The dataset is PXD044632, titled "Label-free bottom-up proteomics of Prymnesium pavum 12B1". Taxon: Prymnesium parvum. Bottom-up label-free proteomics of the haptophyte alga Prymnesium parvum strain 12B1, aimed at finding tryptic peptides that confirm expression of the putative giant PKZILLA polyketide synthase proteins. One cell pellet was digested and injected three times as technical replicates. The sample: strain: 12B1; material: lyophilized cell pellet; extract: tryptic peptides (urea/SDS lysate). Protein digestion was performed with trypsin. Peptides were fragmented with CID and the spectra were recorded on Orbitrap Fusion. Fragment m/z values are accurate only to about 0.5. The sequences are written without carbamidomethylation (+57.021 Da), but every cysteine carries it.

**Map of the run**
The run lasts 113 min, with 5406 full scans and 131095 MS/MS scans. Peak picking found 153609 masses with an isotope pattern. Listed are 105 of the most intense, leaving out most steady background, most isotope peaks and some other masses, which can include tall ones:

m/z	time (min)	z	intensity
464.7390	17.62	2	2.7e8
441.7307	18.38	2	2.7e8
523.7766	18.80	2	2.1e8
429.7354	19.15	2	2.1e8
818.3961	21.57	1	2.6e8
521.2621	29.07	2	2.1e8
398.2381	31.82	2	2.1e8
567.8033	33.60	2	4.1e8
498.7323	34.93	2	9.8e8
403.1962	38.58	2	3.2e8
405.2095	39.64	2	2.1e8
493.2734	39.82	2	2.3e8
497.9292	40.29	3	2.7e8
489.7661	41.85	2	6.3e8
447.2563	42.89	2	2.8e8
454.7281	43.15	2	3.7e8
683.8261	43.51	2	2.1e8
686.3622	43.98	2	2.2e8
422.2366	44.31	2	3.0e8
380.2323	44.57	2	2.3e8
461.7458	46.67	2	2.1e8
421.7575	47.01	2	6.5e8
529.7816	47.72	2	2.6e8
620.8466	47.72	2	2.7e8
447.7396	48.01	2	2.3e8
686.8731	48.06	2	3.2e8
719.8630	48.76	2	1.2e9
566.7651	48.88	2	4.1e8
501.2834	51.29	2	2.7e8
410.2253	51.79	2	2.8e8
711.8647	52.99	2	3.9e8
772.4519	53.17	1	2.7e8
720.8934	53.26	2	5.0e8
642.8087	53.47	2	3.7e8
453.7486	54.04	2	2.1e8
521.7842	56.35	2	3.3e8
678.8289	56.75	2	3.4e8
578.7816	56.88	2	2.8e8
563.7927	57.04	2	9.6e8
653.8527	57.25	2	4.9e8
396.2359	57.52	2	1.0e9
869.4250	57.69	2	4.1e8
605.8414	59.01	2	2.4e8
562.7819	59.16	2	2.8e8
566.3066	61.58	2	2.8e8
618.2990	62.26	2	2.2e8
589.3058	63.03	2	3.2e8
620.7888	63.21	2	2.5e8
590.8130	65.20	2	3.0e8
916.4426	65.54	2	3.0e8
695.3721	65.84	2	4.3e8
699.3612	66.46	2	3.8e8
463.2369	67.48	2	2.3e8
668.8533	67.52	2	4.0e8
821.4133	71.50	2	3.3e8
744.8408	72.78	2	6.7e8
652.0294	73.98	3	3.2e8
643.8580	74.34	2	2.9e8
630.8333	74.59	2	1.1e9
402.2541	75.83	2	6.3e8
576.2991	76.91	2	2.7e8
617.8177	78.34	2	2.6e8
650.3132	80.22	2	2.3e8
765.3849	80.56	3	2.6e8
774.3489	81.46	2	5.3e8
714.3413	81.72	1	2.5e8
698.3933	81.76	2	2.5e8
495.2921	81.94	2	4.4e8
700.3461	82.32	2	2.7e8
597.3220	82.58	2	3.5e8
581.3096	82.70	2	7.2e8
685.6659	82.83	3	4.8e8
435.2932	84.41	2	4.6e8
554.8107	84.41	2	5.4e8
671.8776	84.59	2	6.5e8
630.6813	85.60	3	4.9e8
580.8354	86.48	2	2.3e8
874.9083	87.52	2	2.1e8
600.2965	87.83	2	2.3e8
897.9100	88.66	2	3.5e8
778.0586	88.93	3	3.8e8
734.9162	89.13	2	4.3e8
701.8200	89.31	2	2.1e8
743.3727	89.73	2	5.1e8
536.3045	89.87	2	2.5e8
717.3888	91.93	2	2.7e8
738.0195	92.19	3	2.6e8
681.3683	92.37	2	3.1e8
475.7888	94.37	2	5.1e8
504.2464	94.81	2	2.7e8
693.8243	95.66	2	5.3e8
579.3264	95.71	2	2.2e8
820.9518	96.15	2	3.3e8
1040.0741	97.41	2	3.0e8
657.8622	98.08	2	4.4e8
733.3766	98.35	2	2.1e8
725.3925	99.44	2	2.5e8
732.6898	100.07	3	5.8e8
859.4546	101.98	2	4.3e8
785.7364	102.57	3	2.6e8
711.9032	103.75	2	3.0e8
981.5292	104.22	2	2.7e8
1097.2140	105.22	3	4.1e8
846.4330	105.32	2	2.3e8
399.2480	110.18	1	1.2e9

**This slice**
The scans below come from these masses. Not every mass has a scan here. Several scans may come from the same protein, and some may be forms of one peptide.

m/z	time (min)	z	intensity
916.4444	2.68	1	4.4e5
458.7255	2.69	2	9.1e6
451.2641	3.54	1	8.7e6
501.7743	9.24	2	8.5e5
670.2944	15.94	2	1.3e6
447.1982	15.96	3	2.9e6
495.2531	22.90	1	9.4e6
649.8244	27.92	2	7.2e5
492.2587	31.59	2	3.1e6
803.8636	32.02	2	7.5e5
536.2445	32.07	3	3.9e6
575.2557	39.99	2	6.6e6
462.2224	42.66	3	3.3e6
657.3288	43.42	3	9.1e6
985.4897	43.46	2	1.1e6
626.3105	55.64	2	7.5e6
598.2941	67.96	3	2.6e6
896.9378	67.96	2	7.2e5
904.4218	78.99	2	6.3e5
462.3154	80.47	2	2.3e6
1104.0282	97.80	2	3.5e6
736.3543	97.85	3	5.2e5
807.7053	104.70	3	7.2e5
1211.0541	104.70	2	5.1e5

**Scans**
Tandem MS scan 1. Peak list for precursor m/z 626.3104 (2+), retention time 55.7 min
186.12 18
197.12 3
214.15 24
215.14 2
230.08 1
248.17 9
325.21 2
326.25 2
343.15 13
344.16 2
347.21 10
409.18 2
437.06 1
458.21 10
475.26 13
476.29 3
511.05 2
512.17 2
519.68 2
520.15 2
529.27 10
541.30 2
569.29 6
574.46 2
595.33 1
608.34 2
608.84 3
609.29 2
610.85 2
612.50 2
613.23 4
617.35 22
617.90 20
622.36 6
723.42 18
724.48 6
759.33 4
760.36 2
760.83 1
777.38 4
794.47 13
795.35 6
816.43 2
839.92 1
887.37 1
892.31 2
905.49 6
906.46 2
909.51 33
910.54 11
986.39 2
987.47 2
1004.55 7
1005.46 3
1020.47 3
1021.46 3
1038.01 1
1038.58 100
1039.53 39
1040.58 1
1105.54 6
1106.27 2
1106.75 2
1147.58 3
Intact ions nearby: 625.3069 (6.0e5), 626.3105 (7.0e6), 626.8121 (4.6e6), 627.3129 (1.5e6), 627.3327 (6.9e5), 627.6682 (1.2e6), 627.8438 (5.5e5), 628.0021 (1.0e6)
Fragment matches:
248.17  y2
347.21  y3
475.26  y4
622.36  y5
723.42  y6
794.47  y7
909.51  y8
1038.58  y9
569.29  y10²⁺
214.15  b2
343.15  b3
458.21  b4
529.27  b5
777.38  b7
905.49  b8
1004.55  b9
1105.54  b10
1020.47  y9-H2O
197.12  b2-NH3
325.21  b3-H2O
326.25  b3-NH3
512.17  b5-NH3
613.23  b6-NH3
759.33  b7-H2O
887.37  b8-H2O
986.39  b9-H2O
186.12  a2
617.35  prec-H2O²⁺
476.29  y4 M+1
724.48  y6 M+1
795.35  y7 M+1
906.46  b8 M+1
910.54  y8 M+1
1005.46  b9 M+1
1039.53  y9 M+1
Sequence: NVEDATFQVTK [99%]

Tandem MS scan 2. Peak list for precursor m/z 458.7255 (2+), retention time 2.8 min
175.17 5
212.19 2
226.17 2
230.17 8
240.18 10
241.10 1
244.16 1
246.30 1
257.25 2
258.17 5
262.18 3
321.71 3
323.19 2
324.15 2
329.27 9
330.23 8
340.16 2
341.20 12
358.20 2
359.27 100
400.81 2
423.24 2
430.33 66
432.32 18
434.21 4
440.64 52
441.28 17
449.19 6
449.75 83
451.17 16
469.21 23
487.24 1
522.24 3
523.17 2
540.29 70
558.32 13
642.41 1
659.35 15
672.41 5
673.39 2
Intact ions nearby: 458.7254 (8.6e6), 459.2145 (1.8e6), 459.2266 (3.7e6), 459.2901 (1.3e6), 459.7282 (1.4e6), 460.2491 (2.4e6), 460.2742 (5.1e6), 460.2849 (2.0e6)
Fragment matches:
175.17  y1
262.18  y2
359.27  y3
430.33  y4
659.35  y6
258.17  b2
487.24  b4
240.18  b2-H2O
341.20  b3-H2O
469.21  b4-H2O
540.29  b5-H2O
230.17  a2
558.32  y5 or b5
449.75  prec-H2O²⁺
Sequence: EQTQAPSR [99%]

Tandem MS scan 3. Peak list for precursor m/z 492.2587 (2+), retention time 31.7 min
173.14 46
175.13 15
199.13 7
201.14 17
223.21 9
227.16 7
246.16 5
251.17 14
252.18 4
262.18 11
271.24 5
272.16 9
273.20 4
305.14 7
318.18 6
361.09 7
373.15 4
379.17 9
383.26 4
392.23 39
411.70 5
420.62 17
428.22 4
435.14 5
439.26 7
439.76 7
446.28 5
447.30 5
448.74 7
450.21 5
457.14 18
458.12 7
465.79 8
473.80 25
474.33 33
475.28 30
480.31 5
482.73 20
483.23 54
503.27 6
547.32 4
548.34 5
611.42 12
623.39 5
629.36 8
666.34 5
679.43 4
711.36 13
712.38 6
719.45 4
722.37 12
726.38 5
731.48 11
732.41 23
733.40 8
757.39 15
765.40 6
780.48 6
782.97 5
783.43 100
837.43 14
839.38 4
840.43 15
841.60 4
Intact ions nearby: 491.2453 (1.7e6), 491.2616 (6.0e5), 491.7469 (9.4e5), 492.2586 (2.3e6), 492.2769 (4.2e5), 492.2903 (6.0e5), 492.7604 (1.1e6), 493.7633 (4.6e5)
Fragment matches:
262.18  y2
474.33  y4
611.42  y5
726.38  y6
783.43  y7
392.23  y7²⁺
448.74  y8²⁺
201.14  b2
373.15  b4
623.39  b6
722.37  b7
837.43  b8
765.40  y7-H2O
173.14  a2
483.23  prec-H2O²⁺
Sequence: SIGDHLVDK [99%]

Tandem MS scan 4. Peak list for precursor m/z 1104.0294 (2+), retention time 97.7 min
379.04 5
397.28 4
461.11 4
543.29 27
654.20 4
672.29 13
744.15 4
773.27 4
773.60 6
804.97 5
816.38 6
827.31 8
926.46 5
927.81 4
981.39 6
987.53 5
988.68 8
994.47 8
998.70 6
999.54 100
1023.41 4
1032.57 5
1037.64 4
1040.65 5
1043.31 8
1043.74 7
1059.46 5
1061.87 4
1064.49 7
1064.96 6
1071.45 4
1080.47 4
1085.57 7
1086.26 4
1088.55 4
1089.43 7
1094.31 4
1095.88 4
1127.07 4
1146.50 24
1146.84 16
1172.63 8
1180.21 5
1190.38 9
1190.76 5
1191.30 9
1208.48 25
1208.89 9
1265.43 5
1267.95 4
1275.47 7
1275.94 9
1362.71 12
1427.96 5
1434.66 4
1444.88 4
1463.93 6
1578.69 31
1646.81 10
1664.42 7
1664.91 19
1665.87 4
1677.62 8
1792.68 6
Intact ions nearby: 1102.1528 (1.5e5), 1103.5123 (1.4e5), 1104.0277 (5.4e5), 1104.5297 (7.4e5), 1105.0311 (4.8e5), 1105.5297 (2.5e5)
Fragment matches:
543.29  y5
672.29  y6
773.60  y7
999.54  y9
1146.50  y10
1275.47  y11
1362.71  y12
1578.69  y14
1677.62  y15
1792.68  y16
1208.48  b11
1434.66  b13
1664.91  b15
654.20  y6-H2O
981.39  y9-H2O
397.28  b4-H2O
827.31  b8-H2O
1043.31  b10-H2O
1190.38  b11-H2O
1646.81  b15-H2O
1665.87  b15 M+1
Sequence: LSLTDVDTSEFPETEPGLEK [99%]

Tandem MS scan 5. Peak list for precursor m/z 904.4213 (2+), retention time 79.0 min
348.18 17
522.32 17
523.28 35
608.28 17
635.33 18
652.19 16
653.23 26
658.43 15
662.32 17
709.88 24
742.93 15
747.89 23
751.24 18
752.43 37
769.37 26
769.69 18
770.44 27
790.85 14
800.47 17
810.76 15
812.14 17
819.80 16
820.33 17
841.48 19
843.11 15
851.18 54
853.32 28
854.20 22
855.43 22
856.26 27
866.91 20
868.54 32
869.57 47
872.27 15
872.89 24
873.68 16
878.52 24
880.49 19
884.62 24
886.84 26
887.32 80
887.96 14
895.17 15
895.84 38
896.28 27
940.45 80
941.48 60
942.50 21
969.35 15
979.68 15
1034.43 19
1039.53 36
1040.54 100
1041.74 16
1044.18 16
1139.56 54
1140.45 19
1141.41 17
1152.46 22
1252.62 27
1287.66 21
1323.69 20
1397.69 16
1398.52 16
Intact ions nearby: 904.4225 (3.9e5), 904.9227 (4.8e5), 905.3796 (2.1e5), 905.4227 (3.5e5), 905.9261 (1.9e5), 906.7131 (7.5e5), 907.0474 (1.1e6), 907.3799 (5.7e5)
Fragment matches:
522.32  y4
853.32  y7
940.45  y8
1039.53  y9
812.14  y16²⁺
769.37  b9
868.54  b10
653.23  b8-NH3
752.43  b9-NH3
895.84  prec-H2O²⁺
941.48  y8 M+1
Sequence: NAEGGGALVVSSEDFEAR [90%]

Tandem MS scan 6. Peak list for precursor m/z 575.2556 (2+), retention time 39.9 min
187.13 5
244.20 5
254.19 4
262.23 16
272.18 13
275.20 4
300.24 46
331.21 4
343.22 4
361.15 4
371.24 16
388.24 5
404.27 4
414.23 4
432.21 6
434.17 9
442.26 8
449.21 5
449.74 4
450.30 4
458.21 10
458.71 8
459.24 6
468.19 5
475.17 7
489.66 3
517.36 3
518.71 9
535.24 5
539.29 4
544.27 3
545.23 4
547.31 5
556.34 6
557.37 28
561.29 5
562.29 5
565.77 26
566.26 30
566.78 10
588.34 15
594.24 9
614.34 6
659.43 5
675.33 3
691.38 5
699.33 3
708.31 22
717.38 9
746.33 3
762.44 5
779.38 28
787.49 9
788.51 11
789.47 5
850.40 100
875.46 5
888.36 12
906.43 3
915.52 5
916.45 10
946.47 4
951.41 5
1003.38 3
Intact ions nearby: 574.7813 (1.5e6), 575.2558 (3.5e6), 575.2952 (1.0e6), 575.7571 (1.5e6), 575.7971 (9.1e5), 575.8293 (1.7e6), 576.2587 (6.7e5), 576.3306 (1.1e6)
Fragment matches:
262.23  y2
434.17  y4
594.24  y5
708.31  y6
779.38  y7
850.40  y8
518.71  y9²⁺
300.24  b2
371.24  b3
442.26  b4
556.34  b5
888.36  b8
244.20  y2-H2O
539.29  b5-NH3
699.33  b6-NH3
272.18  a2
343.22  a3
414.23  a4
566.26  prec-H2O²⁺
Sequence: LWAANCGDSR [99%]

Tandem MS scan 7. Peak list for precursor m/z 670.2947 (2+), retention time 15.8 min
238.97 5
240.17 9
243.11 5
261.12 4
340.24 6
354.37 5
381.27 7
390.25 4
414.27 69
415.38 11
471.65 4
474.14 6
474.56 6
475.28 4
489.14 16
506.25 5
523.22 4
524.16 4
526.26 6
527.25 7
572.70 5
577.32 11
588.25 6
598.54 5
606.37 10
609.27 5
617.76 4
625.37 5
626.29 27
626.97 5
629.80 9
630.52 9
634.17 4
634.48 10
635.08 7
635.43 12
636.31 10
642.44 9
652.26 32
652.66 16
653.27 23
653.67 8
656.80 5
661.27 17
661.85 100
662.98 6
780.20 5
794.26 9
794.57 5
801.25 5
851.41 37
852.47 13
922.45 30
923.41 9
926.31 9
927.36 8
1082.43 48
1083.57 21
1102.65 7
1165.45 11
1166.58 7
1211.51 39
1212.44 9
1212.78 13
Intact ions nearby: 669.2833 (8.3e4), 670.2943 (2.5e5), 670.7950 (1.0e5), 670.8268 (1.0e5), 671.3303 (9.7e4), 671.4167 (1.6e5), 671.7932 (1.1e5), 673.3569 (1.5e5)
Fragment matches:
414.27  y4
577.32  y5
634.48  y6
794.26  y7
851.41  y8
922.45  y9
1082.43  y10
1211.51  y11
606.37  y11²⁺
489.14  b4
926.31  b8
1165.45  b11
240.17  b2-H2O
390.25  a3
661.27  prec-H2O²⁺
415.38  y4 M+1
852.47  y8 M+1
923.41  y9 M+1
1083.57  y10 M+1
1166.58  b11 M+1
1212.44  y11 M+1
Sequence: KECAGCGYPAAR [99%]

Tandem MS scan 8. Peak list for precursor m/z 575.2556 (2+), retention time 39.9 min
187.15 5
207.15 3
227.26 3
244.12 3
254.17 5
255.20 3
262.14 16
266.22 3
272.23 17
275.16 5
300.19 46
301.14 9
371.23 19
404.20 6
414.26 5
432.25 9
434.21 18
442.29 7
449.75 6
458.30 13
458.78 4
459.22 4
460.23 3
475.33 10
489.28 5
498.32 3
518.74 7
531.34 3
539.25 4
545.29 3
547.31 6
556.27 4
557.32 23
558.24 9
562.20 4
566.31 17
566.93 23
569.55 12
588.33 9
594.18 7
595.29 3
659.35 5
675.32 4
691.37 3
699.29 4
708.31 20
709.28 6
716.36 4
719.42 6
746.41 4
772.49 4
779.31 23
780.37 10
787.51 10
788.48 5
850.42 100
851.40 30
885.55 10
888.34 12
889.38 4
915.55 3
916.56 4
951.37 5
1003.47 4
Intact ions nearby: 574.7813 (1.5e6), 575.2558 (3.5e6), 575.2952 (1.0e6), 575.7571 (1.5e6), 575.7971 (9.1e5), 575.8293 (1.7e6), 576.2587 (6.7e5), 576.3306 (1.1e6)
Same precursor as scan 6 and at about the same time. The peaks in common include scan 6's b8, y2, y4, y5, y6, y7, y8 and y9²⁺.
Fragment matches:
262.14  y2
434.21  y4
594.18  y5
708.31  y6
779.31  y7
850.42  y8
518.74  y9²⁺
300.19  b2
371.23  b3
442.29  b4
556.27  b5
716.36  b6
888.34  b8
244.12  y2-H2O
539.25  b5-NH3
699.29  b6-NH3
272.23  a2
414.26  a4
566.31  prec-H2O²⁺
595.29  y5 M+1
709.28  y6 M+1
780.37  y7 M+1
851.40  y8 M+1
889.38  b8 M+1
Sequence: LWAANCGDSR [99%]

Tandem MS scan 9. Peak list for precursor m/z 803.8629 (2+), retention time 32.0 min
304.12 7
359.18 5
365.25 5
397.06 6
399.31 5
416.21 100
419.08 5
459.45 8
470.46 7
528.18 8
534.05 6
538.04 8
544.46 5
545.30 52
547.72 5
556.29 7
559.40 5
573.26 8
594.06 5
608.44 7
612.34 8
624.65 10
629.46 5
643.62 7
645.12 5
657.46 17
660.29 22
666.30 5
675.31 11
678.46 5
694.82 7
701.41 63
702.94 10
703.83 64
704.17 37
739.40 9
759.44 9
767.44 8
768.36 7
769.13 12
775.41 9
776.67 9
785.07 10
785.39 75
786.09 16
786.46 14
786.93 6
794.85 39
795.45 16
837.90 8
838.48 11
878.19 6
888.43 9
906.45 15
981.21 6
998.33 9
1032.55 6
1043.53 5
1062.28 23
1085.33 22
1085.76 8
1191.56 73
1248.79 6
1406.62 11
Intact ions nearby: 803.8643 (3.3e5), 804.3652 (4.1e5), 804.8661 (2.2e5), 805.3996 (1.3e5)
Fragment matches:
416.21  y4
545.30  y5
701.41  y7
838.48  y8
998.33  y9
624.65  y11²⁺
675.31  y12²⁺
1406.62  y13
703.83  y13²⁺
359.18  b4
906.45  b8
1191.56  b11
399.31  y4-NH3
528.18  y5-NH3
666.30  y12-H2O²⁺
694.82  y13-H2O²⁺
888.43  b8-H2O
794.85  prec-H2O²⁺
Sequence: TVGTYSCHGVEPGSR [99%]

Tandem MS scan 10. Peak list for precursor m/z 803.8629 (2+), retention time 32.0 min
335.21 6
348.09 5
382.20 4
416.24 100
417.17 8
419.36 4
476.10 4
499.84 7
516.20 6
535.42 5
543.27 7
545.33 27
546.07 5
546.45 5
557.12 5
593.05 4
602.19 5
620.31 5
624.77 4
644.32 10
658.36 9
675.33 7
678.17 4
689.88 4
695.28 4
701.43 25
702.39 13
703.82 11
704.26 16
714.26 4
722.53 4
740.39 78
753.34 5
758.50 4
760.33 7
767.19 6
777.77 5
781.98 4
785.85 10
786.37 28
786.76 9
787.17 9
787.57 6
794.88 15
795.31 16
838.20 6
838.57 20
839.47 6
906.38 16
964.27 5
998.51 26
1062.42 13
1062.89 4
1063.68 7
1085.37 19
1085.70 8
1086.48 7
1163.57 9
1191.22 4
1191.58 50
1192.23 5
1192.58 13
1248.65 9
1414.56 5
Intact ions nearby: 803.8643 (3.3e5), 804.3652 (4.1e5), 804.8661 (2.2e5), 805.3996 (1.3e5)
Same precursor as scan 9 and at about the same time. Shared peaks include scan 9's b11, y4, y5, y7, y8, y9, y12²⁺ and y13²⁺.
Fragment matches:
416.24  y4
545.33  y5
644.32  y6
701.43  y7
838.57  y8
998.51  y9
499.84  y9²⁺
1085.70  y10
543.27  y10²⁺
1248.65  y11
675.33  y12²⁺
703.82  y13²⁺
906.38  b8
1062.42  b10
1191.58  b11
1163.57  a11
794.88  prec-H2O²⁺
417.17  y4 M+1
702.39  y7 M+1
839.47  y8 M+1
Sequence: TVGTYSCHGVEPGSR [99%]

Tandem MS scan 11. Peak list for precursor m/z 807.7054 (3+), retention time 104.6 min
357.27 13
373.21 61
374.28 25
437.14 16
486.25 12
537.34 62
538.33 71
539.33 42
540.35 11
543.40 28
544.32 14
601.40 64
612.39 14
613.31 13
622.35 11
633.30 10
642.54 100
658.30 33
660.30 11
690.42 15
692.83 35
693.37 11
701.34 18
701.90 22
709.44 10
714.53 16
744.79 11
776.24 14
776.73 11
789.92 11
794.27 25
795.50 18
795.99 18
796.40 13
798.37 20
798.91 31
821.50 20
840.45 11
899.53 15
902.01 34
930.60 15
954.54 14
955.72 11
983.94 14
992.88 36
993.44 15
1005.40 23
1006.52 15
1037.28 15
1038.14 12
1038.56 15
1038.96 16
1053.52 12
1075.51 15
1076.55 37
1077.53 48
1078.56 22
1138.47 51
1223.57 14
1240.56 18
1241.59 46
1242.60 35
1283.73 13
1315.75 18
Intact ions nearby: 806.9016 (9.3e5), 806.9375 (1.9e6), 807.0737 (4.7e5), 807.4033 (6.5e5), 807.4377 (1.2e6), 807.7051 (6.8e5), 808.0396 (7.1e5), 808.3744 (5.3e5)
Fragment matches:
357.27  y3
601.40  y5
714.53  y6
930.60  y8
1283.73  y11
642.54  y11²⁺
692.83  y12²⁺
992.88  y17²⁺
437.14  b4
794.27  b7
486.25  y4-H2O
776.24  b7-H2O
902.01  b16-H2O²⁺
1138.47  b10 or b20²⁺
Sequence: MSMSPEMDQTPQQDTLPFPLK [90%]

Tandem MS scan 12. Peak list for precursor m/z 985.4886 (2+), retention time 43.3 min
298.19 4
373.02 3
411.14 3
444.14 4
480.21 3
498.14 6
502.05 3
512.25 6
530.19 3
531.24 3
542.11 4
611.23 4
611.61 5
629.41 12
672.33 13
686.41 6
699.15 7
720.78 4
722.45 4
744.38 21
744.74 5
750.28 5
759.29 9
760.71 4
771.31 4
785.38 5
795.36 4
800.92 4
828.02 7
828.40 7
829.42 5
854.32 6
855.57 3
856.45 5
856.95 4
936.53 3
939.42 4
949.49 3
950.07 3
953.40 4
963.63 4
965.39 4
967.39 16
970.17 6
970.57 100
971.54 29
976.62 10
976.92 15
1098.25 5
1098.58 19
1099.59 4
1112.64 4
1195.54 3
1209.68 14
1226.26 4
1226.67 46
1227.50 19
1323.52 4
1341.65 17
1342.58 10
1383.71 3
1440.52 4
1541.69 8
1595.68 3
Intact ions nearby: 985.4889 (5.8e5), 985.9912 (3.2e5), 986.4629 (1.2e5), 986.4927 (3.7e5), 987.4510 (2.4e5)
Fragment matches:
672.33  y6
759.29  y7
970.57  y9
1098.58  y10
1226.67  y11
1341.65  y12
1541.69  y14
828.02  y15²⁺
530.19  b5
629.41  b6
744.38  b7
1595.68  b15
856.45  y8-NH3
953.40  y9-NH3
1209.68  y11-NH3
1323.52  y12-H2O
298.19  b3-H2O
411.14  b4-H2O
512.25  b5-H2O
611.23  b6-H2O
976.62  prec-H2O²⁺
971.54  y9 M+1
1099.59  y10 M+1
1227.50  y11 M+1
1342.58  y12 M+1
Sequence: VTDITVDQKPNSPAEEAR [99%]

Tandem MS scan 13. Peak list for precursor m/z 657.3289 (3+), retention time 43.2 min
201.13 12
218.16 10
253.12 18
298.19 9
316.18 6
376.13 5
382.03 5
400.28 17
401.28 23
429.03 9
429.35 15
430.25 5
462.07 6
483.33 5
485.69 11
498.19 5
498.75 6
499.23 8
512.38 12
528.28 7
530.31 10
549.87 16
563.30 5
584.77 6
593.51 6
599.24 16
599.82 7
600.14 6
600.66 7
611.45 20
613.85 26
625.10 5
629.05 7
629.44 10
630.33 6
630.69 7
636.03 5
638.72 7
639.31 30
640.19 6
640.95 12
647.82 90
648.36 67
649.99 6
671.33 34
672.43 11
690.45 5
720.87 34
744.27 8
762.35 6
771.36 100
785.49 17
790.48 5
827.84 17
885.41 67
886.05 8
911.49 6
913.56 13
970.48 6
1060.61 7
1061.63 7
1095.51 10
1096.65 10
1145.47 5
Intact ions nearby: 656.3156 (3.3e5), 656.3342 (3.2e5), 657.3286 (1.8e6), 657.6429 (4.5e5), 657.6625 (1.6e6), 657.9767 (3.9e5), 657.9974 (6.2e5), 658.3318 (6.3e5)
Same neutral mass as scan 12, at another charge and at about the same time. The peaks in common include scan 12's b5, b6, y6, y9 and y15²⁺.
Fragment matches:
672.43  y6
970.48  y9
485.69  y9²⁺
613.85  y11²⁺
671.33  y12²⁺
720.87  y13²⁺
771.36  y14²⁺
827.84  y15²⁺
885.41  y16²⁺
201.13  b2
316.18  b3
429.35  b4
530.31  b5
629.44  b6
649.99  b12²⁺
298.19  b3-H2O
512.38  b5-H2O
611.45  b6-H2O
640.95  b12-H2O²⁺
401.28  a4
430.25  b4 M+1
Sequence: VTDITVDQKPNSPAEEAR [99%]

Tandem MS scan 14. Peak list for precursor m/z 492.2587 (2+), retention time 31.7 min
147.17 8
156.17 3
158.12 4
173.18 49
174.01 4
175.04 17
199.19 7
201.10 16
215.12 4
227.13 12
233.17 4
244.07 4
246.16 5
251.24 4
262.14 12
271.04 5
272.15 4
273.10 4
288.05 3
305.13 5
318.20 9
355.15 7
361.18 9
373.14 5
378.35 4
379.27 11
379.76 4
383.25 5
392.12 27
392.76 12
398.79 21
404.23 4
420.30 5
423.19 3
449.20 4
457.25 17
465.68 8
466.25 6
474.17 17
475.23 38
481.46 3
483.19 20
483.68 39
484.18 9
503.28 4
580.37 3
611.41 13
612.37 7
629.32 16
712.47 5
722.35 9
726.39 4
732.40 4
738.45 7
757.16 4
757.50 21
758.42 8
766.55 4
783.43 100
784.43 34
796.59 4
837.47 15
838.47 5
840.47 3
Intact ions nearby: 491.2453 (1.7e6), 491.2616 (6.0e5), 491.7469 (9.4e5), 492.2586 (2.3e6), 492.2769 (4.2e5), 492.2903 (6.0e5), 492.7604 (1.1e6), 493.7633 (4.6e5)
The same precursor as scan 3 and at about the same time. The peaks in common include scan 3's b7, b8, y2, y4, y5, y6, y7 and y7²⁺.
Fragment matches:
147.17  y1
262.14  y2
361.18  y3
474.17  y4
611.41  y5
726.39  y6
783.43  y7
392.12  y7²⁺
201.10  b2
373.14  b4
722.35  b7
837.47  b8
244.07  y2-H2O
457.25  y4-NH3
355.15  b4-H2O
173.18  a2
483.68  prec-H2O²⁺
784.43  y7 M+1
838.47  b8 M+1
Sequence: SIGDHLVDK [99%]

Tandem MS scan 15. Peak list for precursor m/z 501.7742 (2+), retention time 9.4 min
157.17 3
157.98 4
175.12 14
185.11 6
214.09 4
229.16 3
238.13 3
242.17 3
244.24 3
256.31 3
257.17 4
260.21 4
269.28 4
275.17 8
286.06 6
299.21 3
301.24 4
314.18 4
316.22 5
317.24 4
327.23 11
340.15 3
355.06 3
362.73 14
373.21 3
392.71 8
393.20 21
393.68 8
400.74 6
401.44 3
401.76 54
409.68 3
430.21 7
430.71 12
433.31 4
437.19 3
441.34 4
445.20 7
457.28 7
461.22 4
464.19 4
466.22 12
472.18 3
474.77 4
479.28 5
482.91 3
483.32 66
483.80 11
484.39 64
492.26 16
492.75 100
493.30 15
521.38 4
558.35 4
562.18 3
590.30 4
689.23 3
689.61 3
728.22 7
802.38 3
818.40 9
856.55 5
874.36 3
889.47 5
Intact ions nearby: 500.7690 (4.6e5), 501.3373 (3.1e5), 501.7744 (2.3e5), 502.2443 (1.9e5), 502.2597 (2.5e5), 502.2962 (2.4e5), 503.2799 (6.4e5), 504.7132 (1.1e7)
Fragment matches:
275.17  y2
461.22  y4
590.30  y5
818.40  y7
889.47  y8
185.11  b2
314.18  b3
728.22  b7
856.55  b8
257.17  y2-H2O
157.17  a2
286.06  a3
492.75  prec-H2O²⁺
Sequence: IAEVEGEKK [90%]; alternatively DLSELQGLK [5%]
The fragments do not clearly separate these candidates.

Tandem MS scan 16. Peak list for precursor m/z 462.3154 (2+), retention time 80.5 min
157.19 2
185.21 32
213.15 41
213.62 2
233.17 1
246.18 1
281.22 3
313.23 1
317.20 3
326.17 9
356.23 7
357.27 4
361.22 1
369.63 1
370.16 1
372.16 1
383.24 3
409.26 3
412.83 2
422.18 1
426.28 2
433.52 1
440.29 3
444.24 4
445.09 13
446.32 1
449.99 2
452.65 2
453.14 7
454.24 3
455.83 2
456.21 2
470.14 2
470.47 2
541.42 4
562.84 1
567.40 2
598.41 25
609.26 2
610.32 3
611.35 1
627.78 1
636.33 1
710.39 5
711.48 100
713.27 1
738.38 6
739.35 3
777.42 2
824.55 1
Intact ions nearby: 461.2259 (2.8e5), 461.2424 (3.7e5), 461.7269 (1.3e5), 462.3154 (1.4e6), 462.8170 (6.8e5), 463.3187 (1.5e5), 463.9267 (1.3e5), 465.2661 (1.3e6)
Fragment matches:
357.27  y3
470.47  y4
541.42  y5
598.41  y6
711.48  y7
356.23  y7²⁺
213.15  b2
326.17  b3
383.24  b4
567.40  b6
777.42  b8
185.21  a2
Sequence: VIIGALPLK [99%]

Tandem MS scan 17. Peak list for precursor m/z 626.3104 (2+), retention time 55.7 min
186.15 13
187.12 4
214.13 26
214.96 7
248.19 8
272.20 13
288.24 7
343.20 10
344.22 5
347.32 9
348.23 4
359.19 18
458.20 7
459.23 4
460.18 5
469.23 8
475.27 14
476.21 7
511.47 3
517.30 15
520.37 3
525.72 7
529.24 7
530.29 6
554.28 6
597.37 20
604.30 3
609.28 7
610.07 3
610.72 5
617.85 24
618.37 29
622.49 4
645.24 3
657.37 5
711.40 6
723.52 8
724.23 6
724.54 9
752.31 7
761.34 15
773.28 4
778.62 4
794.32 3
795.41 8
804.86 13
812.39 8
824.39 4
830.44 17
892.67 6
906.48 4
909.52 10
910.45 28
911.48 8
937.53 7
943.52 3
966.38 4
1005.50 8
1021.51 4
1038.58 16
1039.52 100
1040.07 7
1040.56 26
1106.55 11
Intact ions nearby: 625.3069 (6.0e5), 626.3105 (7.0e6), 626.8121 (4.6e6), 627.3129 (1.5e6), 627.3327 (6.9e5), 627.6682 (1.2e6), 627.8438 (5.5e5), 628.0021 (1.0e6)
Same precursor as scan 1 and at about the same time. Shared peaks include that scan's b5, y2, y3, y4, y5, y6, y8 and y9.
Fragment matches:
248.19  y2
347.32  y3
475.27  y4
622.49  y5
723.52  y6
909.52  y8
1038.58  y9
214.13  b2
343.20  b3
458.20  b4
529.24  b5
604.30  y5-H2O
1021.51  y9-NH3
186.15  a2
Sequence: NVEDATFQVTK [99%]

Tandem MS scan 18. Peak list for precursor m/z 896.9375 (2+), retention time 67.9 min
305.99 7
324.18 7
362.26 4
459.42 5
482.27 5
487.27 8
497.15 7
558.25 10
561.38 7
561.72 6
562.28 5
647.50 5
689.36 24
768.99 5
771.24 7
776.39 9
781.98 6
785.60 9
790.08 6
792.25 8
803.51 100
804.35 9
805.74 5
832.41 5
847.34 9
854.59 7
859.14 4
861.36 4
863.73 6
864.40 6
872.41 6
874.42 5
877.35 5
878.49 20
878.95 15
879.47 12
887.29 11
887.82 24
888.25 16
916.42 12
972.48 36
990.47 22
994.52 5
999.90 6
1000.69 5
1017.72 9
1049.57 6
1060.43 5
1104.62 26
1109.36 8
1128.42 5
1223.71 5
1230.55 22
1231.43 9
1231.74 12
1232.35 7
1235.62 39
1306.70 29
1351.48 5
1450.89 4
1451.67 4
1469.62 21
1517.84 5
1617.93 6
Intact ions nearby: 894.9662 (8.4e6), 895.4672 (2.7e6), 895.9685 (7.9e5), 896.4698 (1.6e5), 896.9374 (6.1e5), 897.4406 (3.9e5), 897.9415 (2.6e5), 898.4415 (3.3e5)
Fragment matches:
803.51  y7
916.42  y8
1017.72  y9
1104.62  y10
1235.62  y11
1306.70  y12
1469.62  y13
847.34  y15²⁺
324.18  b3
487.27  b4
558.25  b5
689.36  b6
776.39  b7
877.35  b8
990.47  b9
1517.84  b14
1451.67  y13-H2O
972.48  b9-H2O
887.82  prec-H2O²⁺
804.35  y7 M+1
Sequence: VSHYAMSTIPSTLEEK [99%]

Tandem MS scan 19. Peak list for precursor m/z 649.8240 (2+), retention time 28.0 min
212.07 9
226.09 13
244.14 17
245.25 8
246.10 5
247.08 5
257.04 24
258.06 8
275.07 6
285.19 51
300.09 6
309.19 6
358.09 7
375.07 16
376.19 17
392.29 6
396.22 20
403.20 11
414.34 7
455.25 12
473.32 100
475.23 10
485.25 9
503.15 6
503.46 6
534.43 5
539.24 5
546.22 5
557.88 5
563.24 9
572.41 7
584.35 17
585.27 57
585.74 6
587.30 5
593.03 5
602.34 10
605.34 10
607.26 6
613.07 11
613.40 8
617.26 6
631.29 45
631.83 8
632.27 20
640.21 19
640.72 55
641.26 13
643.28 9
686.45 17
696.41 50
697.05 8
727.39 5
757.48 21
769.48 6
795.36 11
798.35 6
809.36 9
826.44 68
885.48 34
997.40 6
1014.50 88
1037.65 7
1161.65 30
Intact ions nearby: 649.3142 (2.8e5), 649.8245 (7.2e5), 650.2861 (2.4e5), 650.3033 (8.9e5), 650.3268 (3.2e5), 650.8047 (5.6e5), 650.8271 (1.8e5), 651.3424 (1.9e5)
Fragment matches:
376.19  y4
473.32  y5
572.41  y6
686.45  y7
757.48  y8
885.48  y9
1014.50  y10
1161.65  y11
285.19  b2
414.34  b3
613.40  b5
727.39  b6
826.44  b7
455.25  y5-H2O
396.22  b3-H2O
809.36  b7-NH3
257.04  a2
585.27  a5
798.35  a7
640.72  prec-H2O²⁺
Sequence: HFEQANVPGTAK [99%]

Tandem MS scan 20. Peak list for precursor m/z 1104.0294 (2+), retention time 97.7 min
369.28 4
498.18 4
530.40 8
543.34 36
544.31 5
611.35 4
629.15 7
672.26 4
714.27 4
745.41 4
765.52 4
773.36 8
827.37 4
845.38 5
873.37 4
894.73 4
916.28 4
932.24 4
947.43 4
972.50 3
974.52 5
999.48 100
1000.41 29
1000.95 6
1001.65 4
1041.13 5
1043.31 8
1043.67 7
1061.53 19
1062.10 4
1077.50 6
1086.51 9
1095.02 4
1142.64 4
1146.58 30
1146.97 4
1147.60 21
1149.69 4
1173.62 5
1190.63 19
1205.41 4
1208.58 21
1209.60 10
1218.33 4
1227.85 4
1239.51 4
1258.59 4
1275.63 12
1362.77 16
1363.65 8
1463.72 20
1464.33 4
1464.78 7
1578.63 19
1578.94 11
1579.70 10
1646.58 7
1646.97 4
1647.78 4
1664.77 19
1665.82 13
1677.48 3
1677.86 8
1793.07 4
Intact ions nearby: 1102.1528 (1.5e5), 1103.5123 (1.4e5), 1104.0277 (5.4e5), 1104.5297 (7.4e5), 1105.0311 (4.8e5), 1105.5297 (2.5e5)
Same precursor as scan 4 and at about the same time. The peaks in common include that scan's y6, y7, y9, y10, y11, y12, y14 and y15.
Fragment matches:
543.34  y5
672.26  y6
773.36  y7
999.48  y9
1146.58  y10
1275.63  y11
1362.77  y12
1463.72  y13
1578.63  y14
1677.86  y15
947.43  y17²⁺
530.40  b5
845.38  b8
1061.53  b10
1208.58  b11
1664.77  b15
1258.59  y11-NH3
611.35  b6-H2O
827.37  b8-H2O
1190.63  b11-H2O
1095.02  prec-H2O²⁺
544.31  y5 M+1
1000.41  y9 M+1
1209.60  b11 M+1
1363.65  y12 M+1
1665.82  b15 M+1
Sequence: LSLTDVDTSEFPETEPGLEK [99%]

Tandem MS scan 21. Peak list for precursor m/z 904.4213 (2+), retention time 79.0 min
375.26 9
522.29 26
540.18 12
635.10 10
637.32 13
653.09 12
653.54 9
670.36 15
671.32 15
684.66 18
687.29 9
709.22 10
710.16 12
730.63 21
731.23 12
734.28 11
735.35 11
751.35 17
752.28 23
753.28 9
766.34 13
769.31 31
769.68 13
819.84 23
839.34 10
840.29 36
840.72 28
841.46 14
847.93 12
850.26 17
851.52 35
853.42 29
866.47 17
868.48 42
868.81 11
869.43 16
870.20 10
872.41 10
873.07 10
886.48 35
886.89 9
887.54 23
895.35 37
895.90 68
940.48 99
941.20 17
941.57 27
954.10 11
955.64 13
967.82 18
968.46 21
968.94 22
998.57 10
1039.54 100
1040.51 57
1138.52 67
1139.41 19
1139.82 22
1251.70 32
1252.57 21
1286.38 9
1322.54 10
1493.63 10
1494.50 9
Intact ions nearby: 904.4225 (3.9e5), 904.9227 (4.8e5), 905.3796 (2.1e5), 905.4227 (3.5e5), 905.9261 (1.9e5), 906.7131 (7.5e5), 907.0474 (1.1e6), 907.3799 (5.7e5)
The same precursor as scan 5 and at about the same time. Recurring here: scan 5's b9, b10, y4, y7, y8 and y9.
Fragment matches:
375.26  y3
522.29  y4
637.32  y5
766.34  y6
853.42  y7
940.48  y8
1039.54  y9
1138.52  y10
1251.70  y11
1322.54  y12
1493.63  y15
670.36  b8
769.31  b9
868.48  b10
955.64  b11
540.18  b7-NH3
751.35  b9-H2O
895.35  prec-H2O²⁺
1040.51  y9 M+1
1139.41  y10 M+1
1252.57  y11 M+1
1494.50  y15 M+1
Sequence: NAEGGGALVVSSEDFEAR [99%]

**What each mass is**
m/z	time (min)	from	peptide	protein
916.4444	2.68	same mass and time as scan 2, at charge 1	EQTQAPSR	Ribosomal protein L37 (A0AB34IKS4)
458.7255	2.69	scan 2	EQTQAPSR	Ribosomal protein L37 (A0AB34IKS4)
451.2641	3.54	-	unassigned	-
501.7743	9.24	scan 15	IAEVEGEKK	-
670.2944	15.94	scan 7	KECAGCGYPAAR	Ribosomal protein L37 (A0AB34IKS4)
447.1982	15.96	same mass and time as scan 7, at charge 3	KECAGCGYPAAR	Ribosomal protein L37 (A0AB34IKS4)
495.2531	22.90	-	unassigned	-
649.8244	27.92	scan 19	HFEQANVPGTAK	Myosin motor domain-containing protein (A0AB34JYI2)
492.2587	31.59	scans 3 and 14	SIGDHLVDK	PPM-type phosphatase domain-containing protein (A0AB34IS29)
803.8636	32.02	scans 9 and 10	TVGTYSCHGVEPGSR	PPM-type phosphatase domain-containing protein (A0AB34IS29)
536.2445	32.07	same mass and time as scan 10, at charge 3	TVGTYSCHGVEPGSR	PPM-type phosphatase domain-containing protein (A0AB34IS29)
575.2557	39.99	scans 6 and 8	LWAANCGDSR	PPM-type phosphatase domain-containing protein (A0AB34IS29)
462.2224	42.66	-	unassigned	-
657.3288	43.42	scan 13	VTDITVDQKPNSPAEEAR	PPM-type phosphatase domain-containing protein (A0AB34IS29)
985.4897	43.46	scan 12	VTDITVDQKPNSPAEEAR	PPM-type phosphatase domain-containing protein (A0AB34IS29)
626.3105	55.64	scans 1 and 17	NVEDATFQVTK	PPM-type phosphatase domain-containing protein (A0AB34IS29)
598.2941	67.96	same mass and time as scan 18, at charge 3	VSHYAMSTIPSTLEEK	PPM-type phosphatase domain-containing protein (A0AB34IS29)
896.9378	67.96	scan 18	VSHYAMSTIPSTLEEK	PPM-type phosphatase domain-containing protein (A0AB34IS29)
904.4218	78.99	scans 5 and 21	NAEGGGALVVSSEDFEAR	Myosin motor domain-containing protein (A0AB34JYI2)
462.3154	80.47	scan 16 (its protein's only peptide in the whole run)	VIIGALPLK	Protein-tyrosine-phosphatase (A0AB34K2N8) (rests on one peptide)
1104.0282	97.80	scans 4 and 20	LSLTDVDTSEFPETEPGLEK	PPM-type phosphatase domain-containing protein (A0AB34IS29)
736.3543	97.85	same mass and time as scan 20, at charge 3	LSLTDVDTSEFPETEPGLEK	PPM-type phosphatase domain-containing protein (A0AB34IS29)
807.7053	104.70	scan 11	MSMSPEMDQTPQQDTLPFPLK	PPM-type phosphatase domain-containing protein (A0AB34IS29)
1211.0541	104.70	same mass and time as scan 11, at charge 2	MSMSPEMDQTPQQDTLPFPLK	PPM-type phosphatase domain-containing protein (A0AB34IS29)

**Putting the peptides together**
- Scans 1, 3, 4, 6, 8, 9, 10, 11, 12, 13, 14, 17, 18 and 20: 8 peptides of PPM-type phosphatase domain-containing protein (AB1Y20_010410, A0AB34IS29). These scans cover residues 21-40, 50-85, 124-139, 193-202, 212-229, 266-274 and 325-335 of its 372 residues.
- Scans 2 and 7: 2 peptides of Ribosomal protein L37 (AB1Y20_012608, A0AB34IKS4). These scans cover residues 31-42 and 79-86 of its 92 residues.
- Scans 5, 19 and 21: 2 peptides of Myosin motor domain-containing protein (AB1Y20_015654, A0AB34JYI2). These scans cover residues 959-976 and 1123-1134 of its 1302 residues.